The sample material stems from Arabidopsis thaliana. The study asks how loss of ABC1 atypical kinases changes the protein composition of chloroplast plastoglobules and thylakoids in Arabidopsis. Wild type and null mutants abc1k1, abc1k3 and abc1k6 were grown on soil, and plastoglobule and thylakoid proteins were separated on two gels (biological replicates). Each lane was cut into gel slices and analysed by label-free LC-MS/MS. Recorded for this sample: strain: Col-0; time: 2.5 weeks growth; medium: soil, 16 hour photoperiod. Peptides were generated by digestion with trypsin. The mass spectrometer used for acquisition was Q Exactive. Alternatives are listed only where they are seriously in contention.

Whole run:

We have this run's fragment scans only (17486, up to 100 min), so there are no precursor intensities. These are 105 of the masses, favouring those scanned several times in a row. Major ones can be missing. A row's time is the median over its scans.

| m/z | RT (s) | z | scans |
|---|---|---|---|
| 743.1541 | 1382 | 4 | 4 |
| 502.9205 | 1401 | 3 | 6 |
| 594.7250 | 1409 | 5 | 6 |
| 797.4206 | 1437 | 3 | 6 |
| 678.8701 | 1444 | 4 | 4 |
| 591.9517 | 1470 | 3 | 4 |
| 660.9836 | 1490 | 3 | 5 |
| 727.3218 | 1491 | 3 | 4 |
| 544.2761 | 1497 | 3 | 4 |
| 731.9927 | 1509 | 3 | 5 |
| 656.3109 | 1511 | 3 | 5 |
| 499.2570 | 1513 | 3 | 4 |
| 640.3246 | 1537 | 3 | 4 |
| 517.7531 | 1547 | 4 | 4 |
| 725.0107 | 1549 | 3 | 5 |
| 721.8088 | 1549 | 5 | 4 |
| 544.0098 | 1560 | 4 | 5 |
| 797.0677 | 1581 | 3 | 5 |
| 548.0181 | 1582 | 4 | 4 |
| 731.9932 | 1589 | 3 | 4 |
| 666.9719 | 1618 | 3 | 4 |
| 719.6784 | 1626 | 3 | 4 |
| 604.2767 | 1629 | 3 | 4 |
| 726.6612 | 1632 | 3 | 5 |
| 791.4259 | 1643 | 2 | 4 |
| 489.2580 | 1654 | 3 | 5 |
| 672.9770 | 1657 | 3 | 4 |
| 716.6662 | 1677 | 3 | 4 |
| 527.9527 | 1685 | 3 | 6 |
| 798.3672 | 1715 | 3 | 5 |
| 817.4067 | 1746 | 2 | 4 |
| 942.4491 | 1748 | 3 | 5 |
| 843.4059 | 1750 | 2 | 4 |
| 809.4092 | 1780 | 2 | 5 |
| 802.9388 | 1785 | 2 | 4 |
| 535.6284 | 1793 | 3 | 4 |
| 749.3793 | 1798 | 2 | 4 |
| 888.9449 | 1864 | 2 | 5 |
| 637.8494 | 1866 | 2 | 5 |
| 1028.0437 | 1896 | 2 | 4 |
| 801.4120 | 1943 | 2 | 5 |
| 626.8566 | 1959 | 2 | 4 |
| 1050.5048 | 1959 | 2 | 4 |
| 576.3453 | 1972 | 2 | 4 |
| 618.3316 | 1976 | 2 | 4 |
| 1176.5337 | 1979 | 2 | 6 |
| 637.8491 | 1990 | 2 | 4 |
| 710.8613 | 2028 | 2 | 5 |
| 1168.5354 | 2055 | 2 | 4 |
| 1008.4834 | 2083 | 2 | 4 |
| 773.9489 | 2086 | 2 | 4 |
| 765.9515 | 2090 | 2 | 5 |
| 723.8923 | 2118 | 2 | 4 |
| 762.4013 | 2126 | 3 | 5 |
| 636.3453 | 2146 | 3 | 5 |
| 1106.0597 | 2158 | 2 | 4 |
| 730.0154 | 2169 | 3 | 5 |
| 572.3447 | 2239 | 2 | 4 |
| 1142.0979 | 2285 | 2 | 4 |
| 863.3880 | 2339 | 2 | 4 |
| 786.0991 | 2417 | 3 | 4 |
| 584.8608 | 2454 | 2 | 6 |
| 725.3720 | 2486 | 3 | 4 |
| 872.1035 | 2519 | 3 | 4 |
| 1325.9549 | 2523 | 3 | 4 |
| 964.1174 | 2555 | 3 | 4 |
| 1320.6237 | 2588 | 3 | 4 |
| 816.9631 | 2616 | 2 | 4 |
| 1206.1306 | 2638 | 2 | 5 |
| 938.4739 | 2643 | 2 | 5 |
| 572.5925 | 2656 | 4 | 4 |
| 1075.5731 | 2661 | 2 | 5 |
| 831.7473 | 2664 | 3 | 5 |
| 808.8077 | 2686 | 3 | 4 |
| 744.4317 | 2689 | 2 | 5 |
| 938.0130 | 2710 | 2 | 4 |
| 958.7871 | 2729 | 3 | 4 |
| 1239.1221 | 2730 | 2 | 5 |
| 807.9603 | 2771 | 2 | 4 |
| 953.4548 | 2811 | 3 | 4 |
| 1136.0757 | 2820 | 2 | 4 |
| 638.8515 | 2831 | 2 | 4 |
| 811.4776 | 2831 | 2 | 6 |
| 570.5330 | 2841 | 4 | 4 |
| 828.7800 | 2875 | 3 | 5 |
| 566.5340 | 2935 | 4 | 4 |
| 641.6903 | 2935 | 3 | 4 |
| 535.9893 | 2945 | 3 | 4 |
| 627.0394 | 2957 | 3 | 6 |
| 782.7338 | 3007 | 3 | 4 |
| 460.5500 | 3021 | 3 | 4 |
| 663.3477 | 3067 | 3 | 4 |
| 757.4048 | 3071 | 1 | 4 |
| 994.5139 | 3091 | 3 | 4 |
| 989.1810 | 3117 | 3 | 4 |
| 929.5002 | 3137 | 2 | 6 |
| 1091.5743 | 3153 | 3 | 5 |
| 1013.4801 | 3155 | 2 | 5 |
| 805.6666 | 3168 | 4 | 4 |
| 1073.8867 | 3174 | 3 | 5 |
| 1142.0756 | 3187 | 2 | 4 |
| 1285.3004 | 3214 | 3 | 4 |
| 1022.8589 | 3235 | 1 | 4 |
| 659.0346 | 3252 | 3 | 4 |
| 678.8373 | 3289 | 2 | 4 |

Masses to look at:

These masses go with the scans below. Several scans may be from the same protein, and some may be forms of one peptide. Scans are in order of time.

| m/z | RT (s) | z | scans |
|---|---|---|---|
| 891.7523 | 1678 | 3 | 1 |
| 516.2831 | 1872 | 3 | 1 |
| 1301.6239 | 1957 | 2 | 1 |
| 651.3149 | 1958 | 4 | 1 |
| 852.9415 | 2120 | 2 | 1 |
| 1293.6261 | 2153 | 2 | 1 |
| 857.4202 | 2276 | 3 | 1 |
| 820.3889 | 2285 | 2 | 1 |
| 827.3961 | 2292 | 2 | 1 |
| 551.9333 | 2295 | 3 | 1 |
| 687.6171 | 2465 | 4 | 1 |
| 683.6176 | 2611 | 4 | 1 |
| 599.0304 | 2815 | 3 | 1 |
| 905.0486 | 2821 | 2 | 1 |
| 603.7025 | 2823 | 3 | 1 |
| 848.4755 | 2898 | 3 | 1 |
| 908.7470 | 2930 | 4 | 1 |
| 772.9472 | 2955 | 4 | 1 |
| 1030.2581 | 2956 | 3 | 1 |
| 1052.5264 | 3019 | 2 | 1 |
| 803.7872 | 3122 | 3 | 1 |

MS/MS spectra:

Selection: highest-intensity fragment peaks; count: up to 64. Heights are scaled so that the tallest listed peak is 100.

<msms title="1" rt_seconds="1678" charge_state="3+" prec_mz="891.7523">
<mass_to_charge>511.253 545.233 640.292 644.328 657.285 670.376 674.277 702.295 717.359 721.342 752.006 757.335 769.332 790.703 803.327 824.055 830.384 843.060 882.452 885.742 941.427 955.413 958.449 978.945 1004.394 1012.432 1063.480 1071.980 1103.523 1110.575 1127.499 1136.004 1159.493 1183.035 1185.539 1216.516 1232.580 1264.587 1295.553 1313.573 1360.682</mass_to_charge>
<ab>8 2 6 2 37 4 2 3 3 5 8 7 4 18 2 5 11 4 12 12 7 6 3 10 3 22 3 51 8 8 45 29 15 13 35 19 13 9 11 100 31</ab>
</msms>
Proposed peptides:
1) FGVVQGEKEEEKPGFGGEEESNYK (0.99)
Protein: Protein NDH-DEPENDENT CYCLIC ELECTRON FLOW 5 (NDF5, Q9C503)
Fragment ions: 511.253 (y4); 640.292 (y5); 769.332 (y6); 955.413 (y8); 1012.432 (y9); 1159.493 (y10); 1216.516 (y11); 1313.573 (y12); 657.285 (y12++); 721.342 (y13++); 978.945 (y17++); 1071.980 (y19++); 1136.004 (y20++); 1185.539 (y21++); 790.703 (y21+++); 717.359 (b7); 1103.523 (b10); 1232.580 (b11); 1360.682 (b12); 1295.553 (y12-H2O); 1063.480 (y19-NH3++); 1127.499 (y20-NH3++); 885.742 (prec-H2O+++); 545.233 (internal PGFGGE)

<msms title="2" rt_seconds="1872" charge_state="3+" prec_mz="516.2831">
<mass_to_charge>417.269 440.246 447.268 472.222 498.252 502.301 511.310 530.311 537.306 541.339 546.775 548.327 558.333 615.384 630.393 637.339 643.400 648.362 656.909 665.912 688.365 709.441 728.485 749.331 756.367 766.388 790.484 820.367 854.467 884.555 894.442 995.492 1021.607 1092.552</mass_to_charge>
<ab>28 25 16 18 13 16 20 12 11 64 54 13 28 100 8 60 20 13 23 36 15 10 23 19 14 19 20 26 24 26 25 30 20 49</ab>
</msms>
Proposed peptides:
1) IDIIPTQEPIHDR (0.90)
Protein: Phosphoribosylaminoimidazole-succinocarboxamide synthase, chloroplastic (PUR7, P38025)
Fragment ions: 637.339 (y5); 766.388 (y6); 894.442 (y7); 995.492 (y8); 498.252 (y8++); 1092.552 (y9); 546.775 (y9++)

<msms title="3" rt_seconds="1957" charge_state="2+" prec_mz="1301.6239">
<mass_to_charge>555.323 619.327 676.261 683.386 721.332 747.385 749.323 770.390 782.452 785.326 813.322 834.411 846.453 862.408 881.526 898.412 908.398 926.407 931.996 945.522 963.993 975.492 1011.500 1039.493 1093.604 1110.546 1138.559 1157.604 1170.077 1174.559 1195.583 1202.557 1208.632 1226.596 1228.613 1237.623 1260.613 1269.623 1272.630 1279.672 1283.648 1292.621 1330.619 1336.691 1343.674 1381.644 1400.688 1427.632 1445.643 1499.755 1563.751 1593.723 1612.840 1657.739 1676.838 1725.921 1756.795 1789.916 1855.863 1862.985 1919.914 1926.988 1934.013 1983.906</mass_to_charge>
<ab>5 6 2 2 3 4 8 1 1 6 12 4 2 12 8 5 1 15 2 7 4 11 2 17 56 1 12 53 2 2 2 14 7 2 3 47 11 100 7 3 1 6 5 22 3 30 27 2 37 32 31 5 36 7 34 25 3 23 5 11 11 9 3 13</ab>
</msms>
Proposed peptides:
1) AQEEM(ox)AHLLYGADPDVVQPM(ox)TVR (0.99)
Protein: GDSL esterase/lipase ESM1 (ESM1, Q9LJG3)
Fragment ions: 619.327 (y5); 747.385 (y6); 846.453 (y7); 945.522 (y8); 1157.604 (y10); 1272.630 (y11); 1343.674 (y12); 1400.688 (y13); 1563.751 (y14); 1676.838 (y15); 1789.916 (y16); 1926.988 (y17); 963.993 (y17++); 676.261 (b6); 813.322 (b7); 926.407 (b8); 1039.493 (b9); 1202.557 (b10); 1330.619 (b12); 1445.643 (b13); 1756.795 (b16); 1855.863 (b17); 1983.906 (b18); 555.323 (y5-CH4SO); 683.386 (y6-CH4SO); 782.452 (y7-CH4SO); 881.526 (y8-CH4SO); 1093.604 (y10-CH4SO); 1208.632 (y11-CH4SO); 1279.672 (y12-CH4SO); 1336.691 (y13-CH4SO); 1499.755 (y14-CH4SO); 1612.840 (y15-CH4SO); 1725.921 (y16-CH4SO); 1862.985 (y17-CH4SO); 931.996 (y17-CH4SO++); 1934.013 (y18-CH4SO); 749.323 (b7-CH4SO); 862.408 (b8-CH4SO); 908.398 (b8-H2O); 975.492 (b9-CH4SO); 1138.559 (b10-CH4SO); 1195.583 (b11-CH4SO); 1381.644 (b13-CH4SO); 1427.632 (b13-H2O); 1593.723 (b15-CH4SO); 1919.914 (b18-CH4SO); 785.326 (a7); 898.412 (a8); 1011.500 (a9); 1174.559 (a10); 1269.623 (prec-CH4SO++); 1292.621 (prec-H2O++)

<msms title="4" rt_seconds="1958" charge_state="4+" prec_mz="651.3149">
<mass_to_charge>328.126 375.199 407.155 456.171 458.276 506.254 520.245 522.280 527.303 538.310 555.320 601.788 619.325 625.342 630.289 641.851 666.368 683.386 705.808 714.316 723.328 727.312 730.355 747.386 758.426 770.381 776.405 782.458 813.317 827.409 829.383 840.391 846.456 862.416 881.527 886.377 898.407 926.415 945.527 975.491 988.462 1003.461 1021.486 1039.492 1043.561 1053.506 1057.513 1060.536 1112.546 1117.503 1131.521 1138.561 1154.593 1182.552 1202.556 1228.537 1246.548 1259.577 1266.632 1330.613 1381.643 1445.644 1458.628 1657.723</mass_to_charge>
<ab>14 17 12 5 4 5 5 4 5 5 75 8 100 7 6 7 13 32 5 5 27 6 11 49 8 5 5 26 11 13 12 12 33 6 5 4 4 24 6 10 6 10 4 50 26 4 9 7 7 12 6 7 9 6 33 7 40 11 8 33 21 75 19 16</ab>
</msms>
The same neutral mass as scan 3, in a different charge state and at about the same time. Shared peaks include that scan's b9, b10, b12, b13, y5, y6, y7 and y8.
Proposed peptides:
1) AQEEM(ox)AHLLYGADPDVVQPM(ox)TVR (0.99)
Protein: GDSL esterase/lipase ESM1 (ESM1, Q9LJG3)
Fragment ions: 522.280 (y4); 619.325 (y5); 747.386 (y6); 846.456 (y7); 945.527 (y8); 1060.536 (y9); 813.317 (b7); 926.415 (b8); 1039.492 (b9); 520.245 (b9++); 1202.556 (b10); 601.788 (b10++); 1259.577 (b11); 630.289 (b11++); 1330.613 (b12); 1445.644 (b13); 723.328 (b13++); 1657.723 (b15); 458.276 (y4-CH4SO); 683.386 (y6-CH4SO); 730.355 (y6-NH3); 782.458 (y7-CH4SO); 881.527 (y8-CH4SO); 975.491 (b9-CH4SO); 1021.486 (b9-H2O); 1138.561 (b10-CH4SO); 1381.643 (b13-CH4SO); 714.316 (b13-H2O++); 898.407 (a8); 407.155 (internal YGAD); 527.303 (internal HLLY)

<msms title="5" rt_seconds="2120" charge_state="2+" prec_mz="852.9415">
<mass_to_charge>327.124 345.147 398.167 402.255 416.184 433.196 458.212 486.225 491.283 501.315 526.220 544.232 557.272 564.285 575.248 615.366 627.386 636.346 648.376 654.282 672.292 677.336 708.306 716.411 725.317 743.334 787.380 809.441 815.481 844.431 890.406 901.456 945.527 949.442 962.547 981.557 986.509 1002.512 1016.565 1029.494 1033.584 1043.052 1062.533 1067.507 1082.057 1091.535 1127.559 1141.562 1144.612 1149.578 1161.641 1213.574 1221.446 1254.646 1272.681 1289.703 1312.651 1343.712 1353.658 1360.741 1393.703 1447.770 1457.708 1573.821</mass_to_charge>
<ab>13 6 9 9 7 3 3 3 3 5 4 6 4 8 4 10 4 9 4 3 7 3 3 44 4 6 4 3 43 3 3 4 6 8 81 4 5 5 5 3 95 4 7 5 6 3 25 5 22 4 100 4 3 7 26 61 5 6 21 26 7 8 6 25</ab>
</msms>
Proposed peptides:
1) ADASAQQAFVTNVINR (0.99)
Protein: GDSL esterase/lipase ESM1 (ESM1, Q9LJG3)
Fragment ions: 402.255 (y3); 501.315 (y4); 615.366 (y5); 716.411 (y6); 815.481 (y7); 962.547 (y8); 1033.584 (y9); 1161.641 (y10); 1289.703 (y11); 1360.741 (y12); 1447.770 (y13); 345.147 (b4); 416.184 (b5); 544.232 (b6); 672.292 (b7); 743.334 (b8); 890.406 (b9); 945.527 (y8-NH3); 1016.565 (y9-NH3); 1144.612 (y10-NH3); 1272.681 (y11-NH3); 636.346 (y11-H2O++); 1343.712 (y12-NH3); 398.167 (b5-H2O); 526.220 (b6-H2O); 654.282 (b7-H2O); 725.317 (b8-H2O); 844.431 (prec-NH3++)

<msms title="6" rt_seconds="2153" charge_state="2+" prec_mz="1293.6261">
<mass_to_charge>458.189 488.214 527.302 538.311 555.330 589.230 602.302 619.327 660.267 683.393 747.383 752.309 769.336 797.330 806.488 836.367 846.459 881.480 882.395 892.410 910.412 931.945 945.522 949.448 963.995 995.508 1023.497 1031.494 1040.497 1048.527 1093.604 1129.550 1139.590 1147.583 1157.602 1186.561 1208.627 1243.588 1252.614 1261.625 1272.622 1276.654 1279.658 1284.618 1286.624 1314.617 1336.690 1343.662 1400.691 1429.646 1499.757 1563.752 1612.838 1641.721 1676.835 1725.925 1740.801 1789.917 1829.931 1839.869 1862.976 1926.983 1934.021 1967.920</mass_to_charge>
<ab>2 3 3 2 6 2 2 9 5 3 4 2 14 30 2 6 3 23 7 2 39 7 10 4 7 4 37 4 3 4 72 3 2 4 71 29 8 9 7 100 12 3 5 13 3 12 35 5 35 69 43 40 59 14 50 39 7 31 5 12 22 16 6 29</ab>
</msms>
Compared with scan 4, the neutral mass is about 15.99 Da lighter. Shared peaks include scan 4's y5, y6, y7 and y8. Moved by the same mass: scan 4's b7 to 797.330, b8 to 910.412, b9 to 1023.497, b10 to 1186.561, b11 to 1243.588.
Proposed peptides:
1) AQEEMAHLLYGADPDVVQPM(ox)TVR (0.99)
Protein: GDSL esterase/lipase ESM1 (ESM1, Q9LJG3)
Fragment ions: 619.327 (y5); 747.383 (y6); 846.459 (y7); 945.522 (y8); 1157.602 (y10); 1272.622 (y11); 1343.662 (y12); 1400.691 (y13); 1563.752 (y14); 1676.835 (y15); 1789.917 (y16); 1926.983 (y17); 963.995 (y17++); 1129.550 (y20++); 458.189 (b4); 589.230 (b5); 660.267 (b6); 797.330 (b7); 910.412 (b8); 1023.497 (b9); 1186.561 (b10); 1243.588 (b11); 1314.617 (b12); 1429.646 (b13); 1641.721 (b15); 1740.801 (b16); 1839.869 (b17); 1967.920 (b18); 555.330 (y5-CH4SO); 602.302 (y5-NH3); 1093.604 (y10-CH4SO); 1139.590 (y10-H2O); 1208.627 (y11-CH4SO); 1336.690 (y13-CH4SO); 1499.757 (y14-CH4SO); 1612.838 (y15-CH4SO); 1725.925 (y16-CH4SO); 1862.976 (y17-CH4SO); 1934.021 (y18-CH4SO); 892.410 (b8-H2O); 769.336 (a7); 1286.624 (a12); 1261.625 (prec-CH4SO++); 1284.618 (prec-H2O++); 527.302 (internal HLLY)

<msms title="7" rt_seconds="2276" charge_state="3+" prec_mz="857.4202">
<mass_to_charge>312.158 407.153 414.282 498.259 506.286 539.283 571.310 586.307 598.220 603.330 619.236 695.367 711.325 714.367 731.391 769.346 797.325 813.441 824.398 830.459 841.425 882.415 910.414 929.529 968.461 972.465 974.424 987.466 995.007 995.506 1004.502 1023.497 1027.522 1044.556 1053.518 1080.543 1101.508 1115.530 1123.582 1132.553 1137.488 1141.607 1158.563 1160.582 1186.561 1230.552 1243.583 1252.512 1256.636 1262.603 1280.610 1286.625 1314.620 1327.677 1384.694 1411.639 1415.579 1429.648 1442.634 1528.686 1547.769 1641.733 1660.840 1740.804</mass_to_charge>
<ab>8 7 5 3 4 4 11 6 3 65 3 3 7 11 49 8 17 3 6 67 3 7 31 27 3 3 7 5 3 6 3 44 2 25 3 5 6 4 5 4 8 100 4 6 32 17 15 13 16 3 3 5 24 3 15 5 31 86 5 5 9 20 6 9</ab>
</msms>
Relative to scan 6, this peptide measures about 16.00 Da lighter. The peaks in common include that scan's b8, b9, b10, b11, b12, b13, b15 and b16. Moved by the same mass: that scan's y5 to 603.330, y6 to 731.391, y7 to 830.459, y8 to 929.529, y10 to 1141.607.
Proposed peptides:
1) AQEEMAHLLYGADPDVVQPMTVR (0.99)
Protein: GDSL esterase/lipase ESM1 (ESM1, Q9LJG3)
Fragment ions: 603.330 (y5); 731.391 (y6); 830.459 (y7); 929.529 (y8); 1044.556 (y9); 1141.607 (y10); 571.310 (y10++); 1256.636 (y11); 1327.677 (y12); 1384.694 (y13); 1547.769 (y14); 1660.840 (y15); 797.325 (b7); 910.414 (b8); 1023.497 (b9); 1186.561 (b10); 1243.583 (b11); 1314.620 (b12); 1429.648 (b13); 1641.733 (b15); 1740.804 (b16); 586.307 (y5-NH3); 714.367 (y6-NH3); 1027.522 (y9-NH3); 1411.639 (b13-H2O); 882.415 (a8); 995.506 (a9); 1158.563 (a10); 1286.625 (a12); 312.158 (internal PDV); 539.283 (internal PDVVQ)

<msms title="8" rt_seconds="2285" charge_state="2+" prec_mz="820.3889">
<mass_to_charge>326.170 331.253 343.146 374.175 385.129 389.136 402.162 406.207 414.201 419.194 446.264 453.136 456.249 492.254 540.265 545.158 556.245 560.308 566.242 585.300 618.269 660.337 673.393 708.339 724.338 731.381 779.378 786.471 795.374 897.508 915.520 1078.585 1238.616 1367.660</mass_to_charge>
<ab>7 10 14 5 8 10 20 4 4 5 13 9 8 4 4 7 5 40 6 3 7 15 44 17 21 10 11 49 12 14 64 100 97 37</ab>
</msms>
Proposed peptides:
1) TGNEC(cam)YELLNDLAK (0.99)
Protein: GDSL esterase/lipase ESM1 (ESM1, Q9LJG3)
Fragment ions: 446.264 (y4); 560.308 (y5); 673.393 (y6); 786.471 (y7); 915.520 (y8); 1078.585 (y9); 1238.616 (y10); 1367.660 (y11); 402.162 (b4); 897.508 (y8-H2O); 414.201 (internal NDLA); 456.249 (internal LLND)

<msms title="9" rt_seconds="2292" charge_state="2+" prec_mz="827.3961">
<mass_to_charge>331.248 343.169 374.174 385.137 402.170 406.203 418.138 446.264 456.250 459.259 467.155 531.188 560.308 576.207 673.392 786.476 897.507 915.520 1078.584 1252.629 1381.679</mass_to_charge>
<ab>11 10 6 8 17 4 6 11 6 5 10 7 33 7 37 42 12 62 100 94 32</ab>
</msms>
Against scan 8, this peptide measures about 14.01 Da heavier. Recurring here: that scan's y4, y5, y6, y7, y8 and y9. Shifted by that mass: that scan's y10 to 1252.629, y11 to 1381.679.
Proposed peptides:
1) TGNEC(pam)YELLNDLAK (0.90)
Protein: GDSL esterase/lipase ESM1 (ESM1, Q9LJG3)
Fragment ions: 446.264 (y4); 560.308 (y5); 673.392 (y6); 786.476 (y7); 915.520 (y8); 1078.584 (y9); 1252.629 (y10); 1381.679 (y11); 576.207 (b5); 897.507 (y8-H2O); 385.137 (b4-NH3); 456.250 (internal LLND)

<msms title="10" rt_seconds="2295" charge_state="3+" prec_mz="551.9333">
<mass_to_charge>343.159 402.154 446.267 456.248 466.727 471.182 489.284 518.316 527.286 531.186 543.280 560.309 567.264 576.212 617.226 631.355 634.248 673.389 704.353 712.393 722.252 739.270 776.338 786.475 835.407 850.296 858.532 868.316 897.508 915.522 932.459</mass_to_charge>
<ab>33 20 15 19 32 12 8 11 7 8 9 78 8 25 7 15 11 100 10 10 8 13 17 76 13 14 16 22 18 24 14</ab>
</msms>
Same neutral mass as scan 9, in a different charge state and at about the same time. Shared peaks include that scan's b5, y4, y5, y6, y7 and y8.
Proposed peptides:
1) TGNEC(pam)YELLNDLAK (0.85)
2) none of these (0.15)
Protein: GDSL esterase/lipase ESM1 (ESM1, Q9LJG3)
Fragment ions: 446.267 (y4); 560.309 (y5); 673.389 (y6); 786.475 (y7); 915.522 (y8); 402.154 (b4); 576.212 (b5); 739.270 (b6); 868.316 (b7); 543.280 (y5-NH3); 897.508 (y8-H2O); 722.252 (b6-NH3); 850.296 (b7-H2O); 456.248 (internal LLND)

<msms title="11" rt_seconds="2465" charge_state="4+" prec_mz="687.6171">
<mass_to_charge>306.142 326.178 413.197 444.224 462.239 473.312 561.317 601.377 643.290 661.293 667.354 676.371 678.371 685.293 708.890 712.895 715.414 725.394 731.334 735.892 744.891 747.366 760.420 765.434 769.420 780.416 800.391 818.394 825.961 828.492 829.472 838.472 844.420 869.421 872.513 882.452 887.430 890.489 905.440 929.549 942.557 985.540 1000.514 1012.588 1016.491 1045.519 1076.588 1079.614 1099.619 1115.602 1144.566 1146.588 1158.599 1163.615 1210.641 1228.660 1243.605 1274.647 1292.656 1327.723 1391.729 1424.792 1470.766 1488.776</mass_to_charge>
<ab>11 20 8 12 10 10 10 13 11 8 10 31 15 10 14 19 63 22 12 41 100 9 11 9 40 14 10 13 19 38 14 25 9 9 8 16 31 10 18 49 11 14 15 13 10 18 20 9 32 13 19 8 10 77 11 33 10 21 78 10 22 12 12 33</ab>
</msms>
Proposed peptides:
1) GVSFAVADASILGAPVESM(ox)TLNQQVVK (0.99)
Protein: GDSL esterase/lipase ESM1 (ESM1, Q9LJG3)
Fragment ions: 473.312 (y4); 601.377 (y5); 715.414 (y6); 828.492 (y7); 929.549 (y8); 1076.588 (y9); 1163.615 (y10); 1292.656 (y11); 1391.729 (y12); 1488.776 (y13); 744.891 (y13++); 780.416 (y14++); 462.239 (b5); 561.317 (b6); 747.366 (b8); 818.394 (b9); 905.440 (b10); 1012.588 (y9-CH4SO); 1099.619 (y10-CH4SO); 1146.588 (y10-NH3); 1228.660 (y11-CH4SO); 1274.647 (y11-H2O); 1327.723 (y12-CH4SO); 1470.766 (y13-H2O); 712.895 (y13-CH4SO++); 735.892 (y13-H2O++); 444.224 (b5-H2O); 800.391 (b9-H2O); 887.430 (b10-H2O); 1000.514 (b11-H2O); 661.293 (internal PVESM(ox)T)

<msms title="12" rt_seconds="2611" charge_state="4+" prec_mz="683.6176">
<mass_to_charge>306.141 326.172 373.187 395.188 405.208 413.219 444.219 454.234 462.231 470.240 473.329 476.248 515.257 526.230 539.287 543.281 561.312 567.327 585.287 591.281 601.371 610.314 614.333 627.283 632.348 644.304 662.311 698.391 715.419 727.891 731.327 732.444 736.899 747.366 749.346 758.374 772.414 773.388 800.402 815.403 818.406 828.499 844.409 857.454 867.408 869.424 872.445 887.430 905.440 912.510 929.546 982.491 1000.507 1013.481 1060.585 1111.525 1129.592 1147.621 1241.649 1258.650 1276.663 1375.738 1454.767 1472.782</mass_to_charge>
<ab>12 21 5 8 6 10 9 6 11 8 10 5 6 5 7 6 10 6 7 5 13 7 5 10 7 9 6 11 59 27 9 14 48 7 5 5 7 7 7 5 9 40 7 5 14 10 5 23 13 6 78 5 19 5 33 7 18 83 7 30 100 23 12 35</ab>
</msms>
Compared with scan 11, the neutral mass is about 16.00 Da lighter. Shared peaks include that scan's b6, b8, b9, b10, y5, y6, y7 and y8. Moved by the same mass: that scan's y9 to 1060.585, y10 to 1147.621, y11 to 1276.663, y12 to 1375.738, y13 to 1472.782.
Proposed peptides:
1) GVSFAVADASILGAPVESMTLNQQVVK (0.99)
Protein: GDSL esterase/lipase ESM1 (ESM1, Q9LJG3)
Fragment ions: 601.371 (y5); 715.419 (y6); 828.499 (y7); 929.546 (y8); 1060.585 (y9); 1147.621 (y10); 1276.663 (y11); 1375.738 (y12); 1472.782 (y13); 736.899 (y13++); 772.414 (y14++); 857.454 (y16++); 462.231 (b5); 561.312 (b6); 632.348 (b7); 747.366 (b8); 818.406 (b9); 905.440 (b10); 698.391 (y6-NH3); 912.510 (y8-NH3); 1129.592 (y10-H2O); 1258.650 (y11-H2O); 1454.767 (y13-H2O); 727.891 (y13-H2O++); 373.187 (b4-H2O); 444.219 (b5-H2O); 614.333 (b7-H2O); 800.402 (b9-H2O); 887.430 (b10-H2O); 1000.507 (b11-H2O); 1241.649 (b14-H2O); 326.172 (internal PVE); 470.240 (internal NQQV)

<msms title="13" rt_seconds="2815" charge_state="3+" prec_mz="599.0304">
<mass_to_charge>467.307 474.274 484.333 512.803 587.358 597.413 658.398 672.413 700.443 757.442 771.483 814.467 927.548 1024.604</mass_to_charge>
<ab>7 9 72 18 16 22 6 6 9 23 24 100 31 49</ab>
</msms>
Proposed peptides:
1) FVVQLLAPLGC(cam)LPIVR (0.99)
Protein: GDSL esterase/lipase ESM1 (ESM1, Q9LJG3)
Fragment ions: 484.333 (y4); 597.413 (y5); 757.442 (y6); 814.467 (y7); 927.548 (y8); 1024.604 (y9); 512.803 (y9++); 474.274 (b4); 587.358 (b5); 700.443 (b6); 771.483 (b7); 467.307 (y4-NH3)

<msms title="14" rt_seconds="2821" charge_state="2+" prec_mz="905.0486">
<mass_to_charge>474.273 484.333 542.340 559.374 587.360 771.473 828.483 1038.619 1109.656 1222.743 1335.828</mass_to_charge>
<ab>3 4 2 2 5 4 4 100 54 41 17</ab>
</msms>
Proposed peptides:
1) FVVQLLAPLGC(pam)LPIVR (0.35)
2) none of these (0.65)
Protein: GDSL esterase/lipase ESM1 (ESM1, Q9LJG3), if the peptide is right
Fragment ions: 484.333 (y4); 828.483 (y7); 1038.619 (y9); 1109.656 (y10); 1222.743 (y11); 1335.828 (y12); 474.273 (b4); 587.360 (b5); 771.473 (b7)

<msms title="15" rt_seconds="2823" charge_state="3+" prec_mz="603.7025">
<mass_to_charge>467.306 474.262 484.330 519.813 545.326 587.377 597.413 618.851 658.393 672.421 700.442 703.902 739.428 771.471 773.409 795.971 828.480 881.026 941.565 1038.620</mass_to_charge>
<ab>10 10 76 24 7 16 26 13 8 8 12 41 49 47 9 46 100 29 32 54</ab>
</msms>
Relative to scan 13, the neutral mass is about 14.02 Da heavier. The peaks in common include scan 13's b4, b6, b7, y4 and y5. Shifted by that mass, divided by the ion's charge: scan 13's y7 to 828.480, y8 to 941.565, y9++ to 519.813.
Proposed peptides:
1) FVVQLLAPLGC(pam)LPIVR (0.75)
2) none of these (0.25)
Protein: GDSL esterase/lipase ESM1 (ESM1, Q9LJG3), if the peptide is right
Fragment ions: 484.330 (y4); 597.413 (y5); 828.480 (y7); 941.565 (y8); 519.813 (y9++); 474.262 (b4); 700.442 (b6); 771.471 (b7); 1038.620 (b10); 467.306 (y4-NH3)

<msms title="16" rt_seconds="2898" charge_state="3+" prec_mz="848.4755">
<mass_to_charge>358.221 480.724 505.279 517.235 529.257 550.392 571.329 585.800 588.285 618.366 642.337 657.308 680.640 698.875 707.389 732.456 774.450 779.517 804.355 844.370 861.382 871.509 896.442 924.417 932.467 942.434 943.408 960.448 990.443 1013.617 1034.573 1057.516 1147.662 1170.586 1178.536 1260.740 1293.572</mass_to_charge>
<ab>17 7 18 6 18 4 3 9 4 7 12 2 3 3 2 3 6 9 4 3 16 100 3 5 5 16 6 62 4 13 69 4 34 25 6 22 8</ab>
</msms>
Proposed peptides:
1) M(ox)ALNAASEGVPIILLYPGVIFGPGK (0.99)
Protein: RNA helicase (AXX17_At4g38160, A0A178US90)
Fragment ions: 505.279 (y5); 618.366 (y6); 774.450 (y8); 871.509 (y9); 1034.573 (y10); 1147.662 (y11); 1260.740 (y12); 588.285 (b6); 804.355 (b8); 861.382 (b9); 960.448 (b10); 1057.516 (b11); 1170.586 (b12); 657.308 (b7-H2O); 942.434 (b10-H2O); 571.329 (internal PGVIFG)

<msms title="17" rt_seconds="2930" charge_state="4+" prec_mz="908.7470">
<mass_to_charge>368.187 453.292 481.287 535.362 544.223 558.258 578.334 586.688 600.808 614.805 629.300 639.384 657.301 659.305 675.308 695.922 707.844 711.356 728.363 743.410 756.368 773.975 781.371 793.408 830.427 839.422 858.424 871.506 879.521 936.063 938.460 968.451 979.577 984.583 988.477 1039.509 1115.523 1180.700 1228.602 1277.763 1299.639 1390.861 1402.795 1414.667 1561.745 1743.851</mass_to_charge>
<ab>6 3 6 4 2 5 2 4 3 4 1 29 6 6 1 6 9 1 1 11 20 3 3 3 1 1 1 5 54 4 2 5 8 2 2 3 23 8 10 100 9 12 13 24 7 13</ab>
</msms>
Proposed peptides:
1) FSDGHIVPDFIADFISIPNGVLPPVLKPGVDISR (0.99)
Protein: GDSL esterase/lipase ESM1 (ESM1, Q9LJG3)
Fragment ions: 743.410 (y7); 871.506 (y8); 984.583 (y9); 1180.700 (y11); 1277.763 (y12); 639.384 (y12++); 1390.861 (y13); 695.922 (y13++); 773.975 (y15++); 879.521 (y17++); 586.688 (y17+++); 936.063 (y18++); 979.577 (y19++); 544.223 (b5); 657.301 (b6); 756.368 (b7); 968.451 (b9); 1115.523 (b10); 558.258 (b10++); 1228.602 (b11); 614.805 (b11++); 1299.639 (b12); 1414.667 (b13); 707.844 (b13++); 1561.745 (b14); 781.371 (b14++); 1743.851 (b16-H2O); 535.362 (internal PPVLK); 578.334 (internal PNGVLP); 659.305 (internal PDFIAD)

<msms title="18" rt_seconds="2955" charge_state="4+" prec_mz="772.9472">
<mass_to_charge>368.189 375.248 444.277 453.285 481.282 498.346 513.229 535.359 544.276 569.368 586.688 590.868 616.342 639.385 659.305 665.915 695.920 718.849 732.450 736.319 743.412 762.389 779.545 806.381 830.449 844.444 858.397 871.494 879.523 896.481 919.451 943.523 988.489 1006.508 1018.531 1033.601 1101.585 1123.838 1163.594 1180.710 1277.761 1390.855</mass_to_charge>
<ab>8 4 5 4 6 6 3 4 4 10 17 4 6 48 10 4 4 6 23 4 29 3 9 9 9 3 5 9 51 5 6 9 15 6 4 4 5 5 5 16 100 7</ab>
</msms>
Relative to scan 17, this peptide measures about 543.20 Da lighter. The peaks in common include that scan's y8, y11, y12, y12++, y13, y13++, y17++ and y17+++. Shifted by that mass: that scan's b14 to 1018.531 (b9 here).
Proposed peptides:
1) IVPDFIADFISIPNGVLPPVLKPGVDISR (0.90)
Protein: GDSL esterase/lipase ESM1 (ESM1, Q9LJG3)
Fragment ions: 743.412 (y7); 871.494 (y8); 1180.710 (y11); 590.868 (y11++); 1277.761 (y12); 639.385 (y12++); 1390.855 (y13); 695.920 (y13++); 879.523 (y17++); 586.688 (y17+++); 1018.531 (b9); 481.282 (internal PNGVL); 544.276 (internal PDFIA); 659.305 (internal PDFIAD)

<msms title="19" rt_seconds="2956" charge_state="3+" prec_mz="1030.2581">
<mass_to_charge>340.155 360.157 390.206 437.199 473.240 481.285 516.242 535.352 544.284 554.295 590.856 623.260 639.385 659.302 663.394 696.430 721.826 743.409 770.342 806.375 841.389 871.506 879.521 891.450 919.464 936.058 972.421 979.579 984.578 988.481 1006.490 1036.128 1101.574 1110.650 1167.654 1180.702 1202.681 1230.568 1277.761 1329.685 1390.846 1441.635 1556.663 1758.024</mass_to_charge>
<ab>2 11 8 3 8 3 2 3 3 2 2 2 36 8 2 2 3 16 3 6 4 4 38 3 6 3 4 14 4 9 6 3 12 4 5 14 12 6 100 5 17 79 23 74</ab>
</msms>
Same neutral mass as scan 18, at another charge and at about the same time. The peaks in common include that scan's y7, y8, y11, y11++, y12, y12++, y13 and y17++.
Proposed peptides:
1) IVPDFIADFISIPNGVLPPVLKPGVDISR (0.90)
Protein: GDSL esterase/lipase ESM1 (ESM1, Q9LJG3)
Fragment ions: 743.409 (y7); 871.506 (y8); 984.578 (y9); 1180.702 (y11); 590.856 (y11++); 1277.761 (y12); 639.385 (y12++); 1390.846 (y13); 1758.024 (y17); 879.521 (y17++); 936.058 (y18++); 979.579 (y19++); 1036.128 (y20++); 1202.681 (y23++); 473.240 (y4-NH3); 554.295 (b5-H2O); 360.157 (internal PDF); 659.302 (internal PDFIAD)

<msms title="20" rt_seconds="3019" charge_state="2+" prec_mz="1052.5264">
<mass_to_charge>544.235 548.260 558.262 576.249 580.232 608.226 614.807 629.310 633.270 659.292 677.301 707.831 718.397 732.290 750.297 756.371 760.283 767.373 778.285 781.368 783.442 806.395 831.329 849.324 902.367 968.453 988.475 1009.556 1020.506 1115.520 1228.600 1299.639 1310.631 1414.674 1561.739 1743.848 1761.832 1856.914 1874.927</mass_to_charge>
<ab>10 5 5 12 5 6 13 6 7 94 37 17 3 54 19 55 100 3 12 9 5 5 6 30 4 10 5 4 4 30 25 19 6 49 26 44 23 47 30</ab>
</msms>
Against scan 17, this peptide measures about 1527.92 Da lighter. Shared peaks include scan 17's b10++, b11, b11++, b12, b13, b13++, b14 and b14++.
Proposed peptides:
1) FSDGHIVPDFIADFISIPN (0.99)
Protein: GDSL esterase/lipase ESM1 (ESM1, Q9LJG3)
Fragment ions: 756.371 (b7); 968.453 (b9); 1115.520 (b10); 558.262 (b10++); 1228.600 (b11); 614.807 (b11++); 1299.639 (b12); 1414.674 (b13); 707.831 (b13++); 1561.739 (b14); 781.368 (b14++); 1761.832 (b16); 1874.927 (b17); 1743.848 (b16-H2O); 1856.914 (b17-H2O)

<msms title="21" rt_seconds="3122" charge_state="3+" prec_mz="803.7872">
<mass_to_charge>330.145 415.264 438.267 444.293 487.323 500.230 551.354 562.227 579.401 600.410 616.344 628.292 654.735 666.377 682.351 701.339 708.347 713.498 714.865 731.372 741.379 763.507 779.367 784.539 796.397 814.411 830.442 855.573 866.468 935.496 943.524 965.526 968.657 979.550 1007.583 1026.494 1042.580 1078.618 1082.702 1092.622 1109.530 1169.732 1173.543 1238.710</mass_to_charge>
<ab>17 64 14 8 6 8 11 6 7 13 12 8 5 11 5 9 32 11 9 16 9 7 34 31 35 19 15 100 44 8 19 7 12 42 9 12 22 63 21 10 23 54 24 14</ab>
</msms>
Proposed peptides:
1) NSQLGNSIPDTISNIAALLQVLK (0.99)
Protein: Protein disulfide isomerase pTAC5, chloroplastic (PTAC5, A1A6M1)
Fragment ions: 487.323 (y4); 600.410 (y5); 713.498 (y6); 784.539 (y7); 855.573 (y8); 968.657 (y9); 1082.702 (y10); 1169.732 (y11); 330.145 (b3); 814.411 (b8); 1026.494 (b10); 796.397 (b8-H2O); 1109.530 (b11-H2O)

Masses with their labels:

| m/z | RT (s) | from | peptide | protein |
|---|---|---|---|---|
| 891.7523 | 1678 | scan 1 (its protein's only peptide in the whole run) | FGVVQGEKEEEKPGFGGEEESNYK | NDF5 (rests on one peptide) |
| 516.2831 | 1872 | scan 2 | IDIIPTQEPIHDR | PUR7 |
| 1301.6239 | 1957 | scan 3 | AQEEM(ox)AHLLYGADPDVVQPM(ox)TVR | ESM1 |
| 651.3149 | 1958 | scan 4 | AQEEM(ox)AHLLYGADPDVVQPM(ox)TVR | ESM1 |
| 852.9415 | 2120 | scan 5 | ADASAQQAFVTNVINR | ESM1 |
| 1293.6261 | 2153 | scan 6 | AQEEMAHLLYGADPDVVQPM(ox)TVR | ESM1 |
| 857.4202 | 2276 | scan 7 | AQEEMAHLLYGADPDVVQPMTVR | ESM1 |
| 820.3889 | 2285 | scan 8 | TGNEC(cam)YELLNDLAK | ESM1 |
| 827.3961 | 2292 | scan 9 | TGNEC(pam)YELLNDLAK | ESM1 |
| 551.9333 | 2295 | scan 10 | TGNEC(pam)YELLNDLAK | ESM1 |
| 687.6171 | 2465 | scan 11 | GVSFAVADASILGAPVESM(ox)TLNQQVVK | ESM1 |
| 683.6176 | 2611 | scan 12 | GVSFAVADASILGAPVESMTLNQQVVK | ESM1 |
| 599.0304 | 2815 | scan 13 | FVVQLLAPLGC(cam)LPIVR | ESM1 |
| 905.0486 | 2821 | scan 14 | FVVQLLAPLGC(pam)LPIVR (only a guess) | ESM1, if the peptide is right |
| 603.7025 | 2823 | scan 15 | FVVQLLAPLGC(pam)LPIVR (uncertain) | ESM1, if the peptide is right |
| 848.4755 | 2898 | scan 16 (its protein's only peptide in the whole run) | M(ox)ALNAASEGVPIILLYPGVIFGPGK | RNA helicase (A0A178US90) (rests on one peptide) |
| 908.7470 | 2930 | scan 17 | FSDGHIVPDFIADFISIPNGVLPPVLKPGVDISR | ESM1 |
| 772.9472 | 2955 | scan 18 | IVPDFIADFISIPNGVLPPVLKPGVDISR | ESM1 |
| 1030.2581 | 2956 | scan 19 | IVPDFIADFISIPNGVLPPVLKPGVDISR | ESM1 |
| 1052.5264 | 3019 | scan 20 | FSDGHIVPDFIADFISIPN | ESM1 |
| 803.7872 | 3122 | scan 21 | NSQLGNSIPDTISNIAALLQVLK | PTAC5 |

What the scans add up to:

- Scans 3, 4, 5, 6, 7, 8, 9, 10, 11, 12, 13, 17, 18, 19 and 20: 8 peptides of GDSL esterase/lipase ESM1 (ESM1, Q9LJG3). These scans cover residues 77-137, 174-189, 205-220, 225-238 and 332-354 of its 392 residues. Scans 14 and 15 may belong here too.